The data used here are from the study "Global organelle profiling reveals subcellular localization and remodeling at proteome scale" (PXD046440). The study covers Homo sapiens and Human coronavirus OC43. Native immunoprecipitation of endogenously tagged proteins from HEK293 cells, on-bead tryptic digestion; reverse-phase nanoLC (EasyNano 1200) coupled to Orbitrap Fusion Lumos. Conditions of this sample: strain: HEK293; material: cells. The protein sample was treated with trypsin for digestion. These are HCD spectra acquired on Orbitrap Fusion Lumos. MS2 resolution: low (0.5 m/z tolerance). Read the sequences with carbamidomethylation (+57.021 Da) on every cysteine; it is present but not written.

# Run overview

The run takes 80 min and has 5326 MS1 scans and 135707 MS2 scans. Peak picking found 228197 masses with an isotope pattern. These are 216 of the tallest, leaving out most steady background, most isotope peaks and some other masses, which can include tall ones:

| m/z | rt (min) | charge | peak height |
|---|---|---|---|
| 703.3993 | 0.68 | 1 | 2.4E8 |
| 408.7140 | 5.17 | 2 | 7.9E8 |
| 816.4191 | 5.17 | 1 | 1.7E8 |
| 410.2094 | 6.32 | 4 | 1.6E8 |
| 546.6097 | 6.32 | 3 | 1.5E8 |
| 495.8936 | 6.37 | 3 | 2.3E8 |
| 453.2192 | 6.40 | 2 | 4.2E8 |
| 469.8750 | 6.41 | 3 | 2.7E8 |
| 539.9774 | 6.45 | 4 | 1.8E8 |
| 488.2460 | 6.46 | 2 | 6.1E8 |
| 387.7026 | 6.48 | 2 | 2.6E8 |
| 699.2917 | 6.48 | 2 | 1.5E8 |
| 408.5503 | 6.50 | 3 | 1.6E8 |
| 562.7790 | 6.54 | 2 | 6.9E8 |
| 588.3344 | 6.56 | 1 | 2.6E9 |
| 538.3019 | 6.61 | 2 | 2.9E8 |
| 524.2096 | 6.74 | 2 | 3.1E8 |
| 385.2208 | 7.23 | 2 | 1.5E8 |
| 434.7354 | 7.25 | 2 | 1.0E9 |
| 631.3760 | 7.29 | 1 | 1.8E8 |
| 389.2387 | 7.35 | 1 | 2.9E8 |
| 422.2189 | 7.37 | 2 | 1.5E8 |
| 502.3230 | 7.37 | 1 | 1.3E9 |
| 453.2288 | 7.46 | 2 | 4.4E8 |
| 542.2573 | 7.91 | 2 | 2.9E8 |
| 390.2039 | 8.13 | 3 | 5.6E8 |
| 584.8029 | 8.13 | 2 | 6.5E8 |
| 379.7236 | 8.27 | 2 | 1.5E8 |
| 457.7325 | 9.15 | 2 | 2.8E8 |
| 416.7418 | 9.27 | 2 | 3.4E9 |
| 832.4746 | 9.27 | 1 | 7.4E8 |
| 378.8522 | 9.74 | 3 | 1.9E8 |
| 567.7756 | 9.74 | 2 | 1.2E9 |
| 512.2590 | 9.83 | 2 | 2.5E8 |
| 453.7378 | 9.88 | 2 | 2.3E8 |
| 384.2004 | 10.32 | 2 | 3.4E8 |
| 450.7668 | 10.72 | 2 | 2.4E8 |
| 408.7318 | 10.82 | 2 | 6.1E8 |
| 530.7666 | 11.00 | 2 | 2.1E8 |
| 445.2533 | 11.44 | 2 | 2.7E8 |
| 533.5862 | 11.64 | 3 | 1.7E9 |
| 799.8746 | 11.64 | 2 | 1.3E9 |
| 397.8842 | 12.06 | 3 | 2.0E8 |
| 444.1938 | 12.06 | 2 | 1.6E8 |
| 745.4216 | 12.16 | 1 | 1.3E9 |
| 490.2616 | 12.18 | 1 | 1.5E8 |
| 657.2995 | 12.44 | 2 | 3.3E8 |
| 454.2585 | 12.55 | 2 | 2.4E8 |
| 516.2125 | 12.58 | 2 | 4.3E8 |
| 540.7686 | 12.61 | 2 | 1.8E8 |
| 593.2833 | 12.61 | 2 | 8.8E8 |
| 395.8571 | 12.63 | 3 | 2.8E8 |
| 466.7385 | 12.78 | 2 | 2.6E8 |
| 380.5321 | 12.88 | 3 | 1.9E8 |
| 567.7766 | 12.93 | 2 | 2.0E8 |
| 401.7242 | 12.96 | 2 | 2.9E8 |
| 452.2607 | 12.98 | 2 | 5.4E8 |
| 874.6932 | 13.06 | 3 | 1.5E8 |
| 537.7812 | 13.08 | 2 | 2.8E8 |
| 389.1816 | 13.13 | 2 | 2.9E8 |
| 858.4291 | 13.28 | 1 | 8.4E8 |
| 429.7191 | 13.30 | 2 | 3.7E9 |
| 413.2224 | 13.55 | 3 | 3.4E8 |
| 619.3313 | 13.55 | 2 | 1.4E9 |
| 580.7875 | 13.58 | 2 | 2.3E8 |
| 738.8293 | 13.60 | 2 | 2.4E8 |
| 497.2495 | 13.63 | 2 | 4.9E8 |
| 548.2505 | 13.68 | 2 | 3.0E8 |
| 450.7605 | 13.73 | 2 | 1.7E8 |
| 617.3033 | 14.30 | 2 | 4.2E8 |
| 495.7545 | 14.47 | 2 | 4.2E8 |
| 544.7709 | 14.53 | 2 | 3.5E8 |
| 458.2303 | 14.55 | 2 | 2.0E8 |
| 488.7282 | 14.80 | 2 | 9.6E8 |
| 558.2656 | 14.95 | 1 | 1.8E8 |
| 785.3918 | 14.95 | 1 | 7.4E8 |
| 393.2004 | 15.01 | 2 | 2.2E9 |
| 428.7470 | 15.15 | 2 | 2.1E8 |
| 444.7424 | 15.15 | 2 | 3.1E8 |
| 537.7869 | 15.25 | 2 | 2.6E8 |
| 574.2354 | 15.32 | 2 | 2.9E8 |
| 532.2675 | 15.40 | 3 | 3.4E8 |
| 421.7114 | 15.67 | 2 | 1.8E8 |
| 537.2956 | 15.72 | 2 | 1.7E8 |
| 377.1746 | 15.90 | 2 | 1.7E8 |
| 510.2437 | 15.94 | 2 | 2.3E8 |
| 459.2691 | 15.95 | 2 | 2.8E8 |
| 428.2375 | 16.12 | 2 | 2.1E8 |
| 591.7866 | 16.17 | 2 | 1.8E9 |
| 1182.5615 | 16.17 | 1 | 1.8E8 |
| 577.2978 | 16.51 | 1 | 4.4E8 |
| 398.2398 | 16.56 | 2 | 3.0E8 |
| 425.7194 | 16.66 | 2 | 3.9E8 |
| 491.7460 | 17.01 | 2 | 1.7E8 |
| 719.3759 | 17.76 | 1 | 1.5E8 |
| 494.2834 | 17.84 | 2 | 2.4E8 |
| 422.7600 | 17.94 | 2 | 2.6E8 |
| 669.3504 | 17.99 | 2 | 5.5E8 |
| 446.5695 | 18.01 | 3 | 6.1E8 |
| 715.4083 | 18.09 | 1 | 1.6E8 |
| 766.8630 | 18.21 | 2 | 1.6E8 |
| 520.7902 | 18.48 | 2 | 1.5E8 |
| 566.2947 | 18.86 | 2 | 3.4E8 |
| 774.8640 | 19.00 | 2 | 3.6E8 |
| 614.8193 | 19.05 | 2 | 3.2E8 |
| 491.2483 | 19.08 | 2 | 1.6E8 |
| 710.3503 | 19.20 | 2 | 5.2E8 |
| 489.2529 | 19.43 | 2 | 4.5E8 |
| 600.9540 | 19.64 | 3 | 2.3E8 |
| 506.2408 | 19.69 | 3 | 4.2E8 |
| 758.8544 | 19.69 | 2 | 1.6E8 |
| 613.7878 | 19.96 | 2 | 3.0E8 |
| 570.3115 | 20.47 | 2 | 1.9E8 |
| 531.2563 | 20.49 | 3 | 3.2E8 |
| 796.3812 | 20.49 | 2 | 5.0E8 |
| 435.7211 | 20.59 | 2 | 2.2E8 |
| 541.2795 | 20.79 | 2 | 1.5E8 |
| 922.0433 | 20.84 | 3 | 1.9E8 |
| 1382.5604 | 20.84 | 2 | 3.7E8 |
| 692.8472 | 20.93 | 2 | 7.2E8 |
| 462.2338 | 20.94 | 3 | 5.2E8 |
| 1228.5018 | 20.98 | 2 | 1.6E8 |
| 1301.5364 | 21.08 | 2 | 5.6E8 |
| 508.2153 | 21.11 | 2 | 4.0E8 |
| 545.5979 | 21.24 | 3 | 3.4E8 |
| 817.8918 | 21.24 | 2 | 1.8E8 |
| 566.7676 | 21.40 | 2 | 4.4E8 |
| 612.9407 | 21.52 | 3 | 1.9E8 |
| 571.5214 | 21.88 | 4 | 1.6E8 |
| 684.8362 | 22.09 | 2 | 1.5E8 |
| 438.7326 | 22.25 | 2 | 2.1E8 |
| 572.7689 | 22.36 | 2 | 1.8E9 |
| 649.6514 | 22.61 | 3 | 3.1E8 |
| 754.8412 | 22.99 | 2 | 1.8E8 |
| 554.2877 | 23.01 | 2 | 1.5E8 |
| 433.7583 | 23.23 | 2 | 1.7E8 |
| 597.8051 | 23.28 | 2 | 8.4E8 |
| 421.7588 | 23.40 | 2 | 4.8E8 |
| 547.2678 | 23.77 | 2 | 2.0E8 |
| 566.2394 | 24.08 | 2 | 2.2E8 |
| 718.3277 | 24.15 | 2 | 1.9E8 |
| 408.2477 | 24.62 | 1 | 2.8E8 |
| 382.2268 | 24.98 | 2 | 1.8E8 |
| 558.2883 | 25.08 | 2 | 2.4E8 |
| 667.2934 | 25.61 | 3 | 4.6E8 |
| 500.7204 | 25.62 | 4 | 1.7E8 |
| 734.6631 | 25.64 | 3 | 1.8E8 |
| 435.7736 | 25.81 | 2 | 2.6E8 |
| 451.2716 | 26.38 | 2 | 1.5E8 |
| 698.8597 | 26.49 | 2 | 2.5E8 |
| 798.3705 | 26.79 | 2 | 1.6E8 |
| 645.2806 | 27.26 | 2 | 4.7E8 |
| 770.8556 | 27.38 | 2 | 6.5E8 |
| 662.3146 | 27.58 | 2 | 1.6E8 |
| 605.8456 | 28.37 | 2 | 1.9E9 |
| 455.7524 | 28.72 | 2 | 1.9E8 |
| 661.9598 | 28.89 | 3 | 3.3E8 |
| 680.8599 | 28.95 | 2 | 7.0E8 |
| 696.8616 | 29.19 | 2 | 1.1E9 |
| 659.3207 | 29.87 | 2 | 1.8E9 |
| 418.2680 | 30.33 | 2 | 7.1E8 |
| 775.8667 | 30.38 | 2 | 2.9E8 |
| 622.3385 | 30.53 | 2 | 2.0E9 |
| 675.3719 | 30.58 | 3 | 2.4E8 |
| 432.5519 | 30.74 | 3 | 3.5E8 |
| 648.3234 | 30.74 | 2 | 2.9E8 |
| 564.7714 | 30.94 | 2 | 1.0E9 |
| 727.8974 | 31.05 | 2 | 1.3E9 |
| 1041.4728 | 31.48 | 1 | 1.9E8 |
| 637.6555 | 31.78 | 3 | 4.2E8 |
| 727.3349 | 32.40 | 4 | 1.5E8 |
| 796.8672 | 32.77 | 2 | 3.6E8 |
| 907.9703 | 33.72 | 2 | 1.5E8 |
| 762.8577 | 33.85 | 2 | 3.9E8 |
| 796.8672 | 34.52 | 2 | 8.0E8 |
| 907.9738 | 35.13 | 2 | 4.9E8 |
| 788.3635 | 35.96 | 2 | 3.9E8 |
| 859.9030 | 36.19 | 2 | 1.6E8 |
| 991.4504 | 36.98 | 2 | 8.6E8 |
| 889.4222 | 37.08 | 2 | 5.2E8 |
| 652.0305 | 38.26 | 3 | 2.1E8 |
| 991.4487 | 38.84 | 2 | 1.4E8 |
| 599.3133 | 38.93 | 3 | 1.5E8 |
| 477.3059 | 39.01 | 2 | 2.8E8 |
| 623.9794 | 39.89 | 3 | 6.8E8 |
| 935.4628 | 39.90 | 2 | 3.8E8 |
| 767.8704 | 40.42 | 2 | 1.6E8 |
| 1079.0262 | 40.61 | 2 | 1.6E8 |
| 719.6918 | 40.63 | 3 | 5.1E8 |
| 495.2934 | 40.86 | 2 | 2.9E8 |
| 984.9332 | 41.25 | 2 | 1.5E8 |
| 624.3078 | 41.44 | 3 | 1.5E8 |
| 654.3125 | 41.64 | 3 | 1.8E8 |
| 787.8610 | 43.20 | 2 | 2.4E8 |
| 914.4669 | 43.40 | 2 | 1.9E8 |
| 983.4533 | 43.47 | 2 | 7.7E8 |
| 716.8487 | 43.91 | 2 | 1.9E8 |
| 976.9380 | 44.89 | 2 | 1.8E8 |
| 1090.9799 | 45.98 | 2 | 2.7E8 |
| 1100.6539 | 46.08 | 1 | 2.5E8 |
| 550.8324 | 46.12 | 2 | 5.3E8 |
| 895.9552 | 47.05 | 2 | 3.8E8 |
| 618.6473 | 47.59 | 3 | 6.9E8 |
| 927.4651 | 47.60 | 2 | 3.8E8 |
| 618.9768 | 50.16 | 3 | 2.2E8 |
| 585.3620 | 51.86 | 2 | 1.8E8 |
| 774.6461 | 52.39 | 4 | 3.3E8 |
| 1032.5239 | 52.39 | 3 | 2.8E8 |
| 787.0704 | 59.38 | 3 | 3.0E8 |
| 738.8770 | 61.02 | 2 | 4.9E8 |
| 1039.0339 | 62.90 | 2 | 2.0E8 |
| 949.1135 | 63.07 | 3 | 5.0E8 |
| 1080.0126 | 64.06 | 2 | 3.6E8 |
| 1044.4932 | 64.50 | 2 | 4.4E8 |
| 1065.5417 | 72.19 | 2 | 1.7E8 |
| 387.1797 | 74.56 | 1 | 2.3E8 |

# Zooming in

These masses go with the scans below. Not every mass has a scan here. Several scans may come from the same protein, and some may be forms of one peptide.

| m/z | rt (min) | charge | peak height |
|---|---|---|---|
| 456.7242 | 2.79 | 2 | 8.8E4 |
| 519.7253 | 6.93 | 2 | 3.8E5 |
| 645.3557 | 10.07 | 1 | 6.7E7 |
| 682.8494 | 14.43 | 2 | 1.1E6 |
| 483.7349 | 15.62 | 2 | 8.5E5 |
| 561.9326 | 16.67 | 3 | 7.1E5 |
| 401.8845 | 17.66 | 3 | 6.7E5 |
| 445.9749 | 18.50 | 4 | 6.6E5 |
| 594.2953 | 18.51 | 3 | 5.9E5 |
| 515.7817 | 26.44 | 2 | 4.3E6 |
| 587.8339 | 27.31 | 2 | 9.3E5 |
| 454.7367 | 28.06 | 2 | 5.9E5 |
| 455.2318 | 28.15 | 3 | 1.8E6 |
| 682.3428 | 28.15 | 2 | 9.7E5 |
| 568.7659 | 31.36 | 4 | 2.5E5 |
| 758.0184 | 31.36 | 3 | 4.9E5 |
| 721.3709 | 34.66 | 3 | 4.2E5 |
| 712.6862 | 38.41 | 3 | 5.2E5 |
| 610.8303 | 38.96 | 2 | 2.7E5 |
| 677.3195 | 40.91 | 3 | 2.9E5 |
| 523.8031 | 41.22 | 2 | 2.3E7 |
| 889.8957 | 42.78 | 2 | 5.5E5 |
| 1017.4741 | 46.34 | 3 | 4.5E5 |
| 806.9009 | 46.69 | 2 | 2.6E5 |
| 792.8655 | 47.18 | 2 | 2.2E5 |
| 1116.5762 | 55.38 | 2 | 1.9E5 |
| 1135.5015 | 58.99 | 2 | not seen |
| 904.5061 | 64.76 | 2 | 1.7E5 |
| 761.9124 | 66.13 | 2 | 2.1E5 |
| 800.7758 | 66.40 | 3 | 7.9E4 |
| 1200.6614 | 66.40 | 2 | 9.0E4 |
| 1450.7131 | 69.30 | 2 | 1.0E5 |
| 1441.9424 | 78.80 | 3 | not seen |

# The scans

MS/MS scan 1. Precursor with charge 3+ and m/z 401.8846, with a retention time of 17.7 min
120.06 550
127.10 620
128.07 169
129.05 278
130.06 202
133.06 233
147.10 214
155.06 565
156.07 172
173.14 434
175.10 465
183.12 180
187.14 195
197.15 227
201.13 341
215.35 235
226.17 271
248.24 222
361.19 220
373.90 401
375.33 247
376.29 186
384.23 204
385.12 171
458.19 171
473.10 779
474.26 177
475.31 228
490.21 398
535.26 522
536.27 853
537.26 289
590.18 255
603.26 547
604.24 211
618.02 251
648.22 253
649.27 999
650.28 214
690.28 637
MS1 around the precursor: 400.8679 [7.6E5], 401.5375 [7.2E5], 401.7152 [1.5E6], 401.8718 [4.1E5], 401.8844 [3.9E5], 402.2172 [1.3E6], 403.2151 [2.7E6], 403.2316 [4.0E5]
ID: KTDICIPQTK
Est. probability: 0.99
Peak annotations: y4+ 473.10, b3++ 173.14, y6++ 373.90, y1-H2O+ 129.05, y2+ 248.24, y1+ 147.10, y4+ M+1 474.26, b4+ 458.19

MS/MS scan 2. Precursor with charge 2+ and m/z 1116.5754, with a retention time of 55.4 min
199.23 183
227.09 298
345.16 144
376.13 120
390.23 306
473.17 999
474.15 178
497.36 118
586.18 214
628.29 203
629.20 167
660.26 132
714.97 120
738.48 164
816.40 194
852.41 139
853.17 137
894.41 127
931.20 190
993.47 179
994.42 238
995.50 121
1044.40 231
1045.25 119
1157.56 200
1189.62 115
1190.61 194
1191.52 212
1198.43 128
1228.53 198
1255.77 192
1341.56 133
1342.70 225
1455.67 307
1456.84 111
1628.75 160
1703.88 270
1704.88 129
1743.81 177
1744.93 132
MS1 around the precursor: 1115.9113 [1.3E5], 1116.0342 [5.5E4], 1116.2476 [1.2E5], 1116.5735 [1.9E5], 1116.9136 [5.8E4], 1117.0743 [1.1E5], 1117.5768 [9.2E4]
ID: IIYVDGNTQALLDTELPGGDK
Est. probability: 0.99
Peak annotations: y5+ 473.17, b3+ 390.23, b2+ 227.09, y19-H2O++ 994.42, y10+ 1044.40, y6+ or b5-H2O+ 586.18, y11+ 1157.56, y12+ 1228.53, y8+ 816.40, a2+ 199.23, y5+ M+1 474.15, y17+ 1743.81, y16+ 1628.75, y17+ M+1 1744.93, y4+ 376.13, y10+ M+1 1045.25

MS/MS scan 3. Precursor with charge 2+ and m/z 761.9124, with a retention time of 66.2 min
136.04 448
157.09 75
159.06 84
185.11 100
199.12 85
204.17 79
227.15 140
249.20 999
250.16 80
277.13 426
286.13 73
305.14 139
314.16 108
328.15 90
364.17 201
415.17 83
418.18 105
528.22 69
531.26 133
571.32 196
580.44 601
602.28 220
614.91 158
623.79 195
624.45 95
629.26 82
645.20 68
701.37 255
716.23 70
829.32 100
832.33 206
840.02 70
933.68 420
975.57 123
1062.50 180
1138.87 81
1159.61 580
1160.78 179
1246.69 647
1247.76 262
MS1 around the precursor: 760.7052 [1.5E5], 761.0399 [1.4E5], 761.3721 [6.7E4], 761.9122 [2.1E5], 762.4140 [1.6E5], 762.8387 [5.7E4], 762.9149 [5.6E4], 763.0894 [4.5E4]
ID: YISPETMVALLTGK
Est. probability: 0.99
Peak annotations: a2+ 249.20, y12+ 1246.69, y11++ 580.44, y11+ 1159.61, b2+ 277.13, y9+ 933.68, y12+ M+1 1247.76, y7+ 701.37, y6+ 602.28, y8+ 832.33, b3+ 364.17, y11-H2O++ 571.32, y12++ 623.79, y10+ 1062.50, y11+ M+1 1160.78, y12-H2O++ 614.91, y3+ 305.14, y5+ 531.26, y4+ 418.18, y2+ 204.17

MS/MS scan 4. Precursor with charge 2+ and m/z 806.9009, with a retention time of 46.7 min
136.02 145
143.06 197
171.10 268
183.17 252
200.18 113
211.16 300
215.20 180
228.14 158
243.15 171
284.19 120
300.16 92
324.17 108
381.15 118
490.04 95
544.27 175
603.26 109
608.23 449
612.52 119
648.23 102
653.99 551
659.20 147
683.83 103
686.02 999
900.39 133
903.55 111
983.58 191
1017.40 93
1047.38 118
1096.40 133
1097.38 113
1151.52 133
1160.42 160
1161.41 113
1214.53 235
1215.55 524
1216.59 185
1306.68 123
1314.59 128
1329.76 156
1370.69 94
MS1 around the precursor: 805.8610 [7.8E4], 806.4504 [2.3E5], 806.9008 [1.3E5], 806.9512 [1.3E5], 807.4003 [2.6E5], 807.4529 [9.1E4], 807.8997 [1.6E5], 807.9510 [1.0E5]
ID: LEPLLM[Oxidation]QLDYSM[Oxidation]K
Est. probability: 0.99
Peak annotations: y11++ 686.02, b10-NH3+ 1215.55, b10-H2O+ 1214.53, b10-NH3+ M+1 1216.59, a2+ 215.20, y4+ 544.27, b2+ 243.15, y9+ 1160.42, y5+ 659.20, imm(Y) 136.02, y7+ 900.39, y8+ 1047.38, y3+ 381.15, y9+ M+1 1161.41, y11+ 1370.69

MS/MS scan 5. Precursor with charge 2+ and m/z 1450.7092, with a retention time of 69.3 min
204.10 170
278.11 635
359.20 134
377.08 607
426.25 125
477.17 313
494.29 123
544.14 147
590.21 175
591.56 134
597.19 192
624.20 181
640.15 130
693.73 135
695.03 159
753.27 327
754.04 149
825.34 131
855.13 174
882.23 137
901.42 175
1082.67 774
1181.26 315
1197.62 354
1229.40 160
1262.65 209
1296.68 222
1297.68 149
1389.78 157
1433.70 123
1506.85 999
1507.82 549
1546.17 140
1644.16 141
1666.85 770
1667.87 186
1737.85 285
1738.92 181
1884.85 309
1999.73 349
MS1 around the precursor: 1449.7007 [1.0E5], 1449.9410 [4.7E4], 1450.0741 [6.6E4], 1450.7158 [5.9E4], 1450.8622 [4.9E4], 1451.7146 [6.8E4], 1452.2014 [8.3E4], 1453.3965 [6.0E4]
ID: YNVYPTYDFACPIVDSIEGVTHALR
Est. probability: 0.90
Peak annotations: y14+ 1506.85, y10+ 1082.67, y15+ 1666.85, b2+ 278.11, b3+ 377.08, y14+ M+1 1507.82, y11+ 1197.62, y7+ 753.27, y21++ 1181.26, y17+ 1884.85, y16+ 1737.85, y12+ 1296.68, y22++ 1262.65, y5+ 597.19, y15+ M+1 1667.87, y16+ M+1 1738.92, b7+ 901.42, y12+ M+1 1297.68, y3+ or b3-H2O+ 359.20

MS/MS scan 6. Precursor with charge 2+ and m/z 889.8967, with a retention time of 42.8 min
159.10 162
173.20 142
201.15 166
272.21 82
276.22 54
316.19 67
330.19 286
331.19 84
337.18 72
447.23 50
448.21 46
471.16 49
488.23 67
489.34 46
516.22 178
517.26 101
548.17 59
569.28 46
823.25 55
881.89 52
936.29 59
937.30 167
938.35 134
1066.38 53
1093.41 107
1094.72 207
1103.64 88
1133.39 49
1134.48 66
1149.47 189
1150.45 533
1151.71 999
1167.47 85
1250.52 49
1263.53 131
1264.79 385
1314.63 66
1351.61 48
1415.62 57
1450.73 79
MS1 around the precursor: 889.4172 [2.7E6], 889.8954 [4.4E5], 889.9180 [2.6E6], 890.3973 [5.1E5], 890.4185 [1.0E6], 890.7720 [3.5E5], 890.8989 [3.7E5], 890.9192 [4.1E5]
ID: GSGYTFTDYAM[Oxidation]HWVK
Est. probability: 0.60
Peak annotations: y9-NH3+ 1149.47, imm(W) 159.10, a4+ 337.18, y4+ 569.28

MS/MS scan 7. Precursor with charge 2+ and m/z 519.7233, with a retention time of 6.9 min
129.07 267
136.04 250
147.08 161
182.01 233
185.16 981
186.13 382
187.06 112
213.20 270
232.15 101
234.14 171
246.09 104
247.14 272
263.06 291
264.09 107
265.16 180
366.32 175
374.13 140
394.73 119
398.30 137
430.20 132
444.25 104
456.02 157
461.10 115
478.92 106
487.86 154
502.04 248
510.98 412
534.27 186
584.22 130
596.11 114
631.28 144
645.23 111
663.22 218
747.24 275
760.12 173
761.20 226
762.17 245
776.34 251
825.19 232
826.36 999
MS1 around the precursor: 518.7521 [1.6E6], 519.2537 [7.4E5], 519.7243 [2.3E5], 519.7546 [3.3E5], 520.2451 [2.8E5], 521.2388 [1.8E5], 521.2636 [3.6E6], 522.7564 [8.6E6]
ID: DM[Oxidation]LEGQDSK
Est. probability: 0.90
Peak annotations: precursor-H2O++ 510.98, b2+ 263.06, y1-H2O+ 129.07, y7+ 776.34, y6+ 663.22, y5+ 534.27, y2+ 234.14, y1+ 147.08, y6-H2O+ 645.23

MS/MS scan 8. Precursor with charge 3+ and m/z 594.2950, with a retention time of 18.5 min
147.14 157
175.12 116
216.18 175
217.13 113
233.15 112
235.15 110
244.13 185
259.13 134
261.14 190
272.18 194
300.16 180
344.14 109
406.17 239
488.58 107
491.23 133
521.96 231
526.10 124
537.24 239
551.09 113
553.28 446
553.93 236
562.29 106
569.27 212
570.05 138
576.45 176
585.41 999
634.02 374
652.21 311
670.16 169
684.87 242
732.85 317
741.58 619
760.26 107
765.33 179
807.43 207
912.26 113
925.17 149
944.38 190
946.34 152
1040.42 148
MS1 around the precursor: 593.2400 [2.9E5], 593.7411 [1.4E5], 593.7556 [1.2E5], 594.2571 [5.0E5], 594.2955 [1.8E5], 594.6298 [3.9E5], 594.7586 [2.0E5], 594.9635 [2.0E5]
ID: LWNTESSGVHGSTLHR
Est. probability: 0.90
Peak annotations: y14++ 741.58, y12++ 634.02, y11++ 569.27, y7+ 807.43, a2+ 272.18, b2+ 300.16, y6+ or b13-H2O++ 670.16, y10++ or y4+ 526.10, y1+ 175.12

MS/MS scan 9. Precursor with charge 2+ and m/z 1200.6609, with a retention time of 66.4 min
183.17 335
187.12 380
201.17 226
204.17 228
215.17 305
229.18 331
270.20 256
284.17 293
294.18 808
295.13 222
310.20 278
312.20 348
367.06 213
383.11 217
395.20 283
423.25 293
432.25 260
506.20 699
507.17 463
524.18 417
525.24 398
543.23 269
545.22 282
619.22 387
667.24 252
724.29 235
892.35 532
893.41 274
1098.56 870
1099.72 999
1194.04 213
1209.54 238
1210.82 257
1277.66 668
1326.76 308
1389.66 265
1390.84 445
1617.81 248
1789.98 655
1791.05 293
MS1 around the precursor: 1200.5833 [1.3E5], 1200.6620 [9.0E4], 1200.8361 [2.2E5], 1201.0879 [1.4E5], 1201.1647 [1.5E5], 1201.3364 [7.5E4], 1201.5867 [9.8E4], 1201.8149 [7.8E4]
ID: STVAALLQNLYQPTGGQLLLDGK
Est. probability: 0.90
Peak annotations: y11+ 1098.56, y2-NH3+ 187.12, y5+ 545.22, b6+ 543.23, y13+ 1389.66, y4+ 432.25, b3-H2O+ 270.20, y12-NH3+ 1209.54, y2+ 204.17

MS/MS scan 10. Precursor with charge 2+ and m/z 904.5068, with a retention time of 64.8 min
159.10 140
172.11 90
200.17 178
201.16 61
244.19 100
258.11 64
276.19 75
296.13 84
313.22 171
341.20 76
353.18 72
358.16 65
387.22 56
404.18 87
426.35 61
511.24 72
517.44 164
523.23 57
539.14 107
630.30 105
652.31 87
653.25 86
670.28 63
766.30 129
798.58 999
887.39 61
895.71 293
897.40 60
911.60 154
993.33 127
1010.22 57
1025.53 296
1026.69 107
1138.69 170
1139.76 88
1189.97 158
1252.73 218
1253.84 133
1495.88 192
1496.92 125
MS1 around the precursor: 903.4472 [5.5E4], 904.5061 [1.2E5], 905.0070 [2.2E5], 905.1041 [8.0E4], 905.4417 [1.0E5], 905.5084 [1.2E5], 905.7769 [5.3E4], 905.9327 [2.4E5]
ID: QAIGWNINIPALLQEK
Est. probability: 0.99
Peak annotations: y7+ 798.58, y9+ 1025.53, precursor-H2O++ 895.71, y11+ 1252.73, y13+ 1495.88, b2+ 200.17, b3+ 313.22, y10+ 1138.69, y4+ 517.44, y8+ 911.60, imm(W) 159.10, y11+ M+1 1253.84, b7-NH3+ 766.30, y13+ M+1 1496.92, b5-NH3+ 539.14, y9+ M+1 1026.69, y5+ 630.30, a2+ 172.11, y10+ M+1 1139.76, b6-H2O+ 652.31, y3+ 404.18, b3-NH3+ 296.13, y2+ 276.19, b4-NH3+ 353.18, y2-H2O+ 258.11, b6+ 670.28, b8+ 897.40, y3-NH3+ 387.22

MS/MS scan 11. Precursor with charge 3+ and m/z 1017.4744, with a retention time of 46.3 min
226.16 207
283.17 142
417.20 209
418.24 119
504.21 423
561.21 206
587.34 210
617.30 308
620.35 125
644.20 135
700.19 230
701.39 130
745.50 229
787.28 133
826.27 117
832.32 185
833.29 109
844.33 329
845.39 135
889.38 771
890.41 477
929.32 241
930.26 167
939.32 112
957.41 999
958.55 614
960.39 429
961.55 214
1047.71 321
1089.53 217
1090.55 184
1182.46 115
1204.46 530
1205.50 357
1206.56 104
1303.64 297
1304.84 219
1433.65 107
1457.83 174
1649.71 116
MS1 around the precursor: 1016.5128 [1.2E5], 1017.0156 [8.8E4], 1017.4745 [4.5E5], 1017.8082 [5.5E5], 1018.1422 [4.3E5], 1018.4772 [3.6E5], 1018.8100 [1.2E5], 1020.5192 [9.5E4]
ID: SGAHSFISGLPQGYDTEVDEAGSQLSGGQR
Est. probability: 0.99
Peak annotations: b10+ 957.41, y9+ 889.38, b10+ M+1 958.55, y12+ 1204.46, y9+ M+1 890.41, y10+ 960.39, y5+ 504.21, y12+ M+1 1205.50, b9+ 844.33, y20++ 1047.71, y6+ 617.30, y13+ 1303.64, b7+ 700.19, y7+ 745.50, y13+ M+1 1304.84, y11+ 1089.53, y10+ M+1 961.55, b6+ 587.34, y4+ 417.20, y8+ 832.32, y11+ M+1 1090.55, b9+ M+1 845.39, b8+ 787.28, b13++ 620.35, b9-H2O+ 826.27, b12+ 1182.46, b10-H2O+ 939.32, y8+ M+1 833.29

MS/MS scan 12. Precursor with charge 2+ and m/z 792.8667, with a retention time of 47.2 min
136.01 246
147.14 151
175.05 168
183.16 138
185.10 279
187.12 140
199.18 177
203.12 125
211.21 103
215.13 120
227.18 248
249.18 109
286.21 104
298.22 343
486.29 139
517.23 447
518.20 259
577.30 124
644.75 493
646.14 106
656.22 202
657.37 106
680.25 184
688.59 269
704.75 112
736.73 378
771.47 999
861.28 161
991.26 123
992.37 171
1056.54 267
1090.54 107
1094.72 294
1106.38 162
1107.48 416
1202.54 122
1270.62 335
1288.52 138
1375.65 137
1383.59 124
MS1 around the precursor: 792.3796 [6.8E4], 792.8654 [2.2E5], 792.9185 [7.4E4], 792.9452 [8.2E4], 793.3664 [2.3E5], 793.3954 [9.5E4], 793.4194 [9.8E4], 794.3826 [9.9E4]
ID: TTLYDMDVEPSWK
Est. probability: 0.99
Peak annotations: y4+ 517.23, b3-H2O+ 298.22, b2-H2O+ 185.10, imm(Y) 136.01, a2+ 175.05, y9+ 1106.38, y1+ 147.14, b2+ 203.12, y8+ 991.26, y5+ 646.14

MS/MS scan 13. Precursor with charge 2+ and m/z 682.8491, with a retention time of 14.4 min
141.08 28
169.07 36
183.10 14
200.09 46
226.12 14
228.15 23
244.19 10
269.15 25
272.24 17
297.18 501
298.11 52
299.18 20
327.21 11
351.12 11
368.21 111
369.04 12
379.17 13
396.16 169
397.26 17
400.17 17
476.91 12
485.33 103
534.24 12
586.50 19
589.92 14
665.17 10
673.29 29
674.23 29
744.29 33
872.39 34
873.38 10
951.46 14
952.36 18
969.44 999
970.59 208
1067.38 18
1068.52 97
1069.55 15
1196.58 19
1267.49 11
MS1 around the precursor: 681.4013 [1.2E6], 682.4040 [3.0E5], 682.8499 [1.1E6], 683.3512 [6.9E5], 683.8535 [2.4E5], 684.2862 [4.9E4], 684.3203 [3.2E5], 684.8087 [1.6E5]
ID: PAQVPQASGEQPR
Est. probability: 0.99
Peak annotations: y9+ 969.44, b3+ 297.18, y9+ M+1 970.59, b4+ 396.16, a4+ 368.21, y9++ 485.33, y10+ 1068.52, b2+ 169.07, y8+ 872.39, y7+ 744.29, y6+ 673.29, a2+ 141.08, a3+ 269.15, y3+ 400.17, b4+ M+1 397.26, y10+ M+1 1069.55, y9-H2O+ 951.46, b4-NH3+ 379.17, y8+ M+1 873.38

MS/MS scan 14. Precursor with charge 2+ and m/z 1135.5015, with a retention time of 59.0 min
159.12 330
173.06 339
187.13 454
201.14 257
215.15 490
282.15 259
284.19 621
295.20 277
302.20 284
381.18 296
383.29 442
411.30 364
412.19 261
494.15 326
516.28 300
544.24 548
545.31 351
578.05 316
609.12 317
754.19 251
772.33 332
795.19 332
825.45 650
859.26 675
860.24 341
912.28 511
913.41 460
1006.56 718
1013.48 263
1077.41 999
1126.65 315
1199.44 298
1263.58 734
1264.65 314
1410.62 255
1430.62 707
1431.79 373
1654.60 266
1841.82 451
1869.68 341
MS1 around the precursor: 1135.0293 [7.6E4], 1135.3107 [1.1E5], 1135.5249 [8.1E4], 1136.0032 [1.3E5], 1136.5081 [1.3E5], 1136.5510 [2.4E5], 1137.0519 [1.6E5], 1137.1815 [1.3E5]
ID: TLSVSQDEFWAFSYDEM[Oxidation]AK
Est. probability: 0.99
Peak annotations: y9+ 1077.41, y10+ 1263.58, y8+ 1006.56, y7+ 859.26, b3-H2O+ 284.19, b2+ 215.15, a2+ 187.13, b4-H2O+ 383.29, y15+ 1869.68, y6+ 772.33, imm(W) 159.12, y4+ 494.15, y5+ 609.12, precursor-H2O++ 1126.65, y10+ M+1 1264.65, b3+ 302.20, y13+ 1654.60, y2-NH3+ 201.14, y11+ 1410.62, y6-H2O+ 754.19

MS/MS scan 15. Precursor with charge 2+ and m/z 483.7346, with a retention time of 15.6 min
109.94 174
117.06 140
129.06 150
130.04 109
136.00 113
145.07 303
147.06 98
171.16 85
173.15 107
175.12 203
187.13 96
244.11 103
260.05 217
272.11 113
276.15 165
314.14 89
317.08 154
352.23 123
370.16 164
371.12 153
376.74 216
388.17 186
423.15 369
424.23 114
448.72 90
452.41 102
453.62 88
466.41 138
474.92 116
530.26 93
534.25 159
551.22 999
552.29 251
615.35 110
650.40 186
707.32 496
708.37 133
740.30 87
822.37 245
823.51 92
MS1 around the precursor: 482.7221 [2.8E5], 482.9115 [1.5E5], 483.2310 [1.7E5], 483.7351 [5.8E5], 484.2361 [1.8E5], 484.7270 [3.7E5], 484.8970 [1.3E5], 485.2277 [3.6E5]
ID: SGDGVQFTR
Est. probability: 0.99
Peak annotations: y4+ 551.22, y6+ 707.32, y3+ 423.15, b2+ 145.07, y4+ M+1 552.29, y7+ 822.37, b3+ 260.05, y1+ 175.12, a5+ 388.17, y5+ 650.40, y2+ 276.15, y4-NH3+ 534.25, b4+ 317.08, a2+ 117.06, y6+ M+1 708.37, precursor-H2O++ 474.92, y3+ M+1 424.23, y7+ M+1 823.51

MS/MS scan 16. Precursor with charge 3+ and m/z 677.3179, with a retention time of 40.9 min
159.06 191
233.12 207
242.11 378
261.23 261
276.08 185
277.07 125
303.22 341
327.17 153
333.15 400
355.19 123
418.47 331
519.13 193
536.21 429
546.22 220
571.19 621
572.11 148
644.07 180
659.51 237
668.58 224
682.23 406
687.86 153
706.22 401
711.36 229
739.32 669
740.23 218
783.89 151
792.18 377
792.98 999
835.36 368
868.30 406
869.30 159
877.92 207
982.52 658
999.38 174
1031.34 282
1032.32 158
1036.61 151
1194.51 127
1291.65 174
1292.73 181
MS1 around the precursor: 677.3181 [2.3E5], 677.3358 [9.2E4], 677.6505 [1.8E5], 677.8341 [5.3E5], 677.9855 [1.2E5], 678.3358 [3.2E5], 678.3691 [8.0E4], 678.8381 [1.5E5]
ID: DCGIPLSHLQ[Deamidated]VDGGMTSNK
Est. probability: 0.25
Competing matches: DCGIPLSHLQVDGGMTSN[Deamidated]K, 0.10; DCGIPLSHLQVDGGMTSNK selected as M+1, 0.05
Peak annotations (first sequence): y15++ 792.98, b3+ 333.15, y2+ 261.23, b12++ 668.58, y17++ 877.92, y10++ 519.13, b2+ 276.08, y12++ 644.07, y13++ 687.86, y15-H2O++ 783.89

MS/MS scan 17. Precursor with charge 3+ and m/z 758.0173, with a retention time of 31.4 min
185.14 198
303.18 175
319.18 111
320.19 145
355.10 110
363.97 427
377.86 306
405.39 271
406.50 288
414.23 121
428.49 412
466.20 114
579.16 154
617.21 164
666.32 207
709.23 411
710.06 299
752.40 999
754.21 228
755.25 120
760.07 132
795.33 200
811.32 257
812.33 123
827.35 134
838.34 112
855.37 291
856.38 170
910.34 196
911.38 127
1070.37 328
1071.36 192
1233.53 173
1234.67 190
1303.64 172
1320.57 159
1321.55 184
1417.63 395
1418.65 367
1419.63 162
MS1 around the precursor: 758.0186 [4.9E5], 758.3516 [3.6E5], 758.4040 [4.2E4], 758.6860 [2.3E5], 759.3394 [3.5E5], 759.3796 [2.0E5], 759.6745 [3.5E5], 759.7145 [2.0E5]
ID: YRPISHTPSYCDESLFGSR
Est. probability: 0.99
Peak annotations: b7++ 428.49, y12++ 709.23, y12+ 1417.63, y12+ M+1 1418.65, y9+ 1070.37, b6++ 377.86, b7+ 855.37, b6+ 754.21, y6+ 666.32, y7+ 795.33, y8+ 910.34, y9+ M+1 1071.36, y10+ 1233.53, b7+ M+1 856.38, y10++ or b5+ 617.21, y11+ 1320.57, y5+ 579.16, b2+ 320.19, a7+ 827.35, y13++ 760.07, y8+ M+1 911.38, b6+ M+1 755.25, y4+ 466.20, b7-NH3+ or b14-H2O++ 838.34, y3+ 319.18

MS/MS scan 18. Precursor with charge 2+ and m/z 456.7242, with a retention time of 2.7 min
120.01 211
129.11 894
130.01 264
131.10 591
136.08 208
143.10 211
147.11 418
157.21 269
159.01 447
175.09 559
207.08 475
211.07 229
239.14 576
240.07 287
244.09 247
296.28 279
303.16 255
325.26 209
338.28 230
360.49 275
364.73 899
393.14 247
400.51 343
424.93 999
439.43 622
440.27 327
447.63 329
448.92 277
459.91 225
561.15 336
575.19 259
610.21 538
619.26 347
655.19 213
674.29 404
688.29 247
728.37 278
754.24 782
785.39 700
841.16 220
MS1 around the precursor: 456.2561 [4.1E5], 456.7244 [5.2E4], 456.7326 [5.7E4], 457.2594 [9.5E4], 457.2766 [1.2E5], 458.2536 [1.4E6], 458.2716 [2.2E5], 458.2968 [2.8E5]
ID: ASGSSYGGVK
Est. probability: 0.99
Peak annotations: y1-H2O+ 129.11, y8+ 754.24, a2+ 131.10, y6+ or b7+ 610.21, b2+ 159.01, y1+ 147.11, precursor-H2O++ 447.63, y3+ or b4+ 303.16, y9+ 841.16, imm(Y) 136.08

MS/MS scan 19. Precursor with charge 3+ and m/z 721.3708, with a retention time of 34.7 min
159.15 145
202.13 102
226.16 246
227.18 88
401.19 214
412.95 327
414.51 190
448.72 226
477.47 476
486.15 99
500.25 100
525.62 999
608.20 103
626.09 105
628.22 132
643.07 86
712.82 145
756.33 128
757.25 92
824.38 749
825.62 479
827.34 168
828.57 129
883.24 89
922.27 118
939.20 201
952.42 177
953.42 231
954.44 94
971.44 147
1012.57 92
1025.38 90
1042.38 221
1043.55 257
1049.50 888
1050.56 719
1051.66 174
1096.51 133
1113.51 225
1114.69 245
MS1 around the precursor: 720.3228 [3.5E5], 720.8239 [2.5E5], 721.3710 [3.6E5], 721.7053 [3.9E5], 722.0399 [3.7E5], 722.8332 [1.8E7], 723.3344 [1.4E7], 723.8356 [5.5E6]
ID: QHFETLASGAAPGAPVQVPER
Est. probability: 0.99
Peak annotations: y10++ 525.62, y10+ 1049.50, y7+ 824.38, y10+ M+1 1050.56, y7++ or b3+ 412.95, b9-H2O+ 953.42, b11+ 1113.51, b10+ 1042.38, y3+ 401.19, y9+ 952.42, b7+ 827.34, b9+ 971.44, y5+ 628.22, b6+ 756.33, y4+ 500.25, b9++ 486.15, b9-H2O+ M+1 954.44, b10-NH3+ 1025.38, b5+ 643.07

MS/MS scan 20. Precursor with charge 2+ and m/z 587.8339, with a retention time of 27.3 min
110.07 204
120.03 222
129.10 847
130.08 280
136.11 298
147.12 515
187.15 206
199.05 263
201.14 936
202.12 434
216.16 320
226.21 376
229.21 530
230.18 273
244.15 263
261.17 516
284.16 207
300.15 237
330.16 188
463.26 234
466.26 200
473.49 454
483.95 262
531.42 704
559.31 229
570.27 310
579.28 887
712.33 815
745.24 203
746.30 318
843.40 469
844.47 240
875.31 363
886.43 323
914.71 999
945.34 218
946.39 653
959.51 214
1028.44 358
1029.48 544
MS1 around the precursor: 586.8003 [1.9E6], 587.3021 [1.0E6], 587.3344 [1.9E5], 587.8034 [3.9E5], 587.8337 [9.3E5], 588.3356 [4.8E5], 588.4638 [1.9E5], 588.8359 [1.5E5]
ID: RLLSLEMANK
Est. probability: 0.90
Peak annotations: b8+ 914.71, a1+ 129.10, b6+ 712.33, y2+ 261.17, y1+ 147.12, b7+ 843.40, b9+ 1028.44, y2-NH3+ 244.15, b7+ M+1 844.47, y4+ 463.26

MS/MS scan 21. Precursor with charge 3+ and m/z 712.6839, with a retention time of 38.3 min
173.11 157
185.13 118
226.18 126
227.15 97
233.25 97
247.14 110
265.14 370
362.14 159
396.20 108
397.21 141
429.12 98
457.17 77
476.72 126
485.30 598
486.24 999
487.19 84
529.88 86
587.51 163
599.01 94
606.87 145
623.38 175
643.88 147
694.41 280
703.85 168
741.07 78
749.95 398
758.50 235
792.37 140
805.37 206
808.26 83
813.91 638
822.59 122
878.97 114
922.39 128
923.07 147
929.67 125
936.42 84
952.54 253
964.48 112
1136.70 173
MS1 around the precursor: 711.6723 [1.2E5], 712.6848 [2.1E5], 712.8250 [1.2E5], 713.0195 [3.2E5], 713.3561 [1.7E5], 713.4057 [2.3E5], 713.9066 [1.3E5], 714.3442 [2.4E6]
ID: EYSLQQTLDEHSSSITAVK
Est. probability: 0.99
Peak annotations: y15-NH3++ or y15-H2O++ 813.91, a2+ 265.14, y13++ 694.41, y14++ 758.50, y11++ 587.51, b3-H2O+ 362.14, y12++ 643.88, y8+ 792.37, y17++ 922.39, y9+ 929.67, y15++ 822.59, y16++ 878.97, y10++ 529.88

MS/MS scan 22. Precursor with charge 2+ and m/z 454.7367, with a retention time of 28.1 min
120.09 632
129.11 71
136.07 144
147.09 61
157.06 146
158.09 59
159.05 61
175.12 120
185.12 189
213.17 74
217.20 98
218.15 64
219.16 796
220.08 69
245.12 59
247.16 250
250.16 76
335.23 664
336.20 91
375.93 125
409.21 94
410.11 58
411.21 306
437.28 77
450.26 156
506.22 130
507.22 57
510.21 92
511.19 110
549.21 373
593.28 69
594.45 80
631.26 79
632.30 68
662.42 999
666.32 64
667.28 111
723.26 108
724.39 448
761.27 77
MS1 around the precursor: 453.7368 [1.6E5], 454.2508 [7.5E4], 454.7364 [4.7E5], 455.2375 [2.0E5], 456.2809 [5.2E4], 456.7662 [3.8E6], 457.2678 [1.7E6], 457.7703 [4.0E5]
ID: FVIVDCR
Est. probability: 0.99
Peak annotations: y5+ 662.42, a2+ 219.16, y2+ 335.23, y4+ 549.21, b2+ 247.16, y3+ 450.26, y1-H2O+ 157.06, y1+ 175.12, y6+ 761.27

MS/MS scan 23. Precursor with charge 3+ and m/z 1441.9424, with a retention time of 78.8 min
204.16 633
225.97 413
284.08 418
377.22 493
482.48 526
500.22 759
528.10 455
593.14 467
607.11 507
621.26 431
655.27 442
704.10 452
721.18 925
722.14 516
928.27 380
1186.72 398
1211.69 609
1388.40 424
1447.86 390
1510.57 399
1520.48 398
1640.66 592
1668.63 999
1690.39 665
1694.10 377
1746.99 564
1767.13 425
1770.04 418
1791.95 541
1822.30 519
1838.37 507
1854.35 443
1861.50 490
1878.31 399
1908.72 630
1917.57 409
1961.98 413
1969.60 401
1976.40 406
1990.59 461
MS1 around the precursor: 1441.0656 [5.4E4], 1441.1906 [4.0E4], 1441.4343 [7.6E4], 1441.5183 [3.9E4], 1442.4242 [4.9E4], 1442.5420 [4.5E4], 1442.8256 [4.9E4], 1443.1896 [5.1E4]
ID: unknown

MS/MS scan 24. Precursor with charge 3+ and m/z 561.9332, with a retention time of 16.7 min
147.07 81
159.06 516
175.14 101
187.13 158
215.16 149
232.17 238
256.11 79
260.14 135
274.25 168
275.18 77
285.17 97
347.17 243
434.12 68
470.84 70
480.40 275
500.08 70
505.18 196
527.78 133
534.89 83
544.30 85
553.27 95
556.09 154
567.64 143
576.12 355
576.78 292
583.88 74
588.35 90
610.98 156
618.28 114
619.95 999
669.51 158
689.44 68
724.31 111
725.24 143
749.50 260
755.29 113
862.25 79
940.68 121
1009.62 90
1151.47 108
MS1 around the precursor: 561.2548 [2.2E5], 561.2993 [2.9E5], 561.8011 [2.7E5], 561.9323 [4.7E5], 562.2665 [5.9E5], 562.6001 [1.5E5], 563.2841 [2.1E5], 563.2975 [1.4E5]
ID: SVCVSPNGQHLASGDR
Est. probability: 0.99
Peak annotations: y12++ 619.95, a2+ 159.06, y11++ 576.12, y14++ 749.50, y3+ or b3+ 347.17, y5+ 505.18, b2+ 187.13, y13++ or b13++ 669.51, y12-H2O++ 610.98, precursor-H2O+++ 556.09, y10++ 527.78, y6+ 618.28, y7+ or b15++ 755.29, y11+ 1151.47, y1+ 175.14, y9++ 470.84, y14+++ 500.08, y4+ 434.12

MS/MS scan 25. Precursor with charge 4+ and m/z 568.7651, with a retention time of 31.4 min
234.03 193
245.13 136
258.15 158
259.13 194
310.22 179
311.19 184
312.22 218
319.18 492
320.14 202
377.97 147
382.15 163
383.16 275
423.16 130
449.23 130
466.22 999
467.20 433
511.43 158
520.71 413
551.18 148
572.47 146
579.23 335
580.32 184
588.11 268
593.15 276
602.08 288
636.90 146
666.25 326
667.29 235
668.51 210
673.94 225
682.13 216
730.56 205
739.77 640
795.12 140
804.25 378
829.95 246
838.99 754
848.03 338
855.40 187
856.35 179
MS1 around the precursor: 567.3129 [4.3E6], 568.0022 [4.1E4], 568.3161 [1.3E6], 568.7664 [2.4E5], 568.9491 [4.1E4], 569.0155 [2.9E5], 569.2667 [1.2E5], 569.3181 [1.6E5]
Same neutral mass as scan 17, at another charge and at about the same time. Shared peaks include scan 17's b7+, y3+, y4+, y5+ and y6+.
ID: YRPISHTPSYCDESLFGSR
Est. probability: 0.99
Peak annotations: y4+ 466.22, b12++ 739.77, y3+ 319.18, y4+ M+1 467.20, b9++ 520.71, b13++ 804.25, y5+ 579.23, y6+ 666.25, b10++ 602.08, b11++ 682.13, b7+ 855.40, b9-H2O++ 511.43, y2-NH3+ 245.13, y4-NH3+ 449.23

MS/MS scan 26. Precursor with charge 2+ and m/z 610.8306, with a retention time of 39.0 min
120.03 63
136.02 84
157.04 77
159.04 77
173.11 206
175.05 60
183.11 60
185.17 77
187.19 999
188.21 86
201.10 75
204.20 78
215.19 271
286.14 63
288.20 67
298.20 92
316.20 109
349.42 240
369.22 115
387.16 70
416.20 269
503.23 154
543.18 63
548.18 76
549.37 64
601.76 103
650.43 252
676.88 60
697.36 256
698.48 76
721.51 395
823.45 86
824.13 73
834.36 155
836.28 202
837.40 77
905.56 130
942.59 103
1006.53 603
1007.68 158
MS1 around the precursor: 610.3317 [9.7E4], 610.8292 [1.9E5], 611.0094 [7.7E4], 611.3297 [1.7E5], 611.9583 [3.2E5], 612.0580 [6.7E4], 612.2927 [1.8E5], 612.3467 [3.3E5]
ID: TITALAFSPDGK
Est. probability: 0.99
Peak annotations: a2+ 187.19, y10+ 1006.53, y7+ 721.51, b2+ 215.19, y4+ 416.20, y6+ 650.43, y10+ M+1 1007.68, y8+ 834.36, y5+ 503.23, y9+ 905.56, b4-H2O+ 369.22, b3+ 316.20, precursor-H2O++ 601.76, b3-H2O+ 298.20, y2+ 204.20, b4+ 387.16, a3+ 288.20, imm(F) 120.03

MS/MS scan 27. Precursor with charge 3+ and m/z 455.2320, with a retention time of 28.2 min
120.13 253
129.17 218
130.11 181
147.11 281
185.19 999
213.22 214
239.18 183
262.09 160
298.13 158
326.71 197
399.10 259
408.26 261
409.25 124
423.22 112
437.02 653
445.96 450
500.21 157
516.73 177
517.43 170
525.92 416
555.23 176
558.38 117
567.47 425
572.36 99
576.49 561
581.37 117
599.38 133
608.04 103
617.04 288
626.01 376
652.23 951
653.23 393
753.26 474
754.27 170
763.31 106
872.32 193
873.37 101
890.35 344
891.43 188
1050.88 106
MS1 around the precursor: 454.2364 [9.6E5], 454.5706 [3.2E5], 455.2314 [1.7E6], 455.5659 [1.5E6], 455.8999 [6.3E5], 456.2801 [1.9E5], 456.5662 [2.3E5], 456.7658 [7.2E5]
ID: IVTCHTPFGGFK
Est. probability: 0.99
Peak annotations: a2+ 185.19, y6+ 652.23, y10++ 576.49, y7+ 753.26, y8++ 445.96, y9++ 525.92, y6+ M+1 653.23, y11++ 626.01, y8+ 890.35, y1+ 147.11, y4+ 408.26, imm(F) 120.13, y1-H2O+ 129.17, b2+ 213.22, y6++ 326.71, y8+ M+1 891.43, y9-H2O++ 516.73, y5+ 555.23, y7+ M+1 754.27

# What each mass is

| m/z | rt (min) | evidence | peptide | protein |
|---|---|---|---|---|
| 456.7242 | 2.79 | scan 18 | ASGSSYGGVK | FIGNL1 |
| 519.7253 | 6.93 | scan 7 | DM[Oxidation]LEGQDSK | WDR37 |
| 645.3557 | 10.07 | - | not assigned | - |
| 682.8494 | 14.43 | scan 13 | PAQVPQASGEQPR | MAPKBP1 |
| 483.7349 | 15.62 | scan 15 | SGDGVQFTR | MAPKBP1 |
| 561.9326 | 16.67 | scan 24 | SVCVSPNGQHLASGDR | MAPKBP1 |
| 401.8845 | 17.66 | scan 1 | KTDICIPQTK | CLGN |
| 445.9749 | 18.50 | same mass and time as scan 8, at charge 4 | LWNTESSGVHGSTLHR | MAPKBP1 |
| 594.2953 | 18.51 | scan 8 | LWNTESSGVHGSTLHR | MAPKBP1 |
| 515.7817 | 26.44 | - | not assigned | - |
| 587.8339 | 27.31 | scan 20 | RLLSLEMANK | MRPS15 |
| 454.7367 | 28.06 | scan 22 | FVIVDCR | CDC25B |
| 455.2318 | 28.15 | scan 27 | IVTCHTPFGGFK | ALDH1B1 |
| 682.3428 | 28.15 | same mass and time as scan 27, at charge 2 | IVTCHTPFGGFK | ALDH1B1 |
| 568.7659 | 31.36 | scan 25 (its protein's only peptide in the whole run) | YRPISHTPSYCDESLFGSR | RITA1 (rests on one peptide) |
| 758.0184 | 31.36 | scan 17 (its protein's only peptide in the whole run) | YRPISHTPSYCDESLFGSR | RITA1 (rests on one peptide) |
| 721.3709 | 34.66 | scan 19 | QHFETLASGAAPGAPVQVPER | MAPKBP1 |
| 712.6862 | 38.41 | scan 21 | EYSLQQTLDEHSSSITAVK | MAPKBP1 |
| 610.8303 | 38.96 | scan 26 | TITALAFSPDGK | MAPKBP1 |
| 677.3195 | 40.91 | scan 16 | DCGIPLSHLQ[Deamidated]VDGGMTSNK (only a guess) | GK (or a close relative), if the peptide is right |
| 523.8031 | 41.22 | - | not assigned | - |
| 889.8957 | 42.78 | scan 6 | GSGYTFTDYAM[Oxidation]HWVK (uncertain) | - |
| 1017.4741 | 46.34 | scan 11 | SGAHSFISGLPQGYDTEVDEAGSQLSGGQR | TAP1 |
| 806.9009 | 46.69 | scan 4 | LEPLLM[Oxidation]QLDYSM[Oxidation]K | RETREG2 |
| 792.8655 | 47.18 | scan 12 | TTLYDMDVEPSWK | MAPKBP1 |
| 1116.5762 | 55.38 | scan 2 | IIYVDGNTQALLDTELPGGDK | MAPKBP1 |
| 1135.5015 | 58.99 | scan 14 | TLSVSQDEFWAFSYDEM[Oxidation]AK | LIPA |
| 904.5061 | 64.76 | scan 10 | QAIGWNINIPALLQEK | WDR37 |
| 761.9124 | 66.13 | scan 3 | YISPETMVALLTGK | CDC25B |
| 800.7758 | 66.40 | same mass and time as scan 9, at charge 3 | STVAALLQNLYQPTGGQLLLDGK | TAP1 |
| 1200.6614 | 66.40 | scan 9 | STVAALLQNLYQPTGGQLLLDGK | TAP1 |
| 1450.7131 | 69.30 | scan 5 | YNVYPTYDFACPIVDSIEGVTHALR | EPRS1 |
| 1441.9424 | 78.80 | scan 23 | not assigned | - |

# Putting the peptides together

- Scans 2, 8, 12, 13, 15, 19, 21, 24 and 26: 9 peptides of Mitogen-activated protein kinase-binding protein 1 (MAPKBP1, O60336). These scans cover residues 92-103, 425-440, 450-470, 484-499, 556-574, 601-609, 617-629, 1071-1091 and 1126-1138 of its 1514 residues.
- Scans 3 and 22: 2 peptides of M-phase inducer phosphatase 2 (CDC25B, P30305). These scans cover residues 414-427 and 435-441 of its 580 residues.
- Scans 7 and 10: 2 peptides of WD repeat-containing protein 37 (WDR37, Q9Y2I8). These scans cover residues 41-49 and 479-494 of its 494 residues.
- Scans 9 and 11: 2 peptides of Antigen peptide transporter 1 (TAP1, Q03518). These scans cover residues 545-567 and 619-648 of its 748 residues.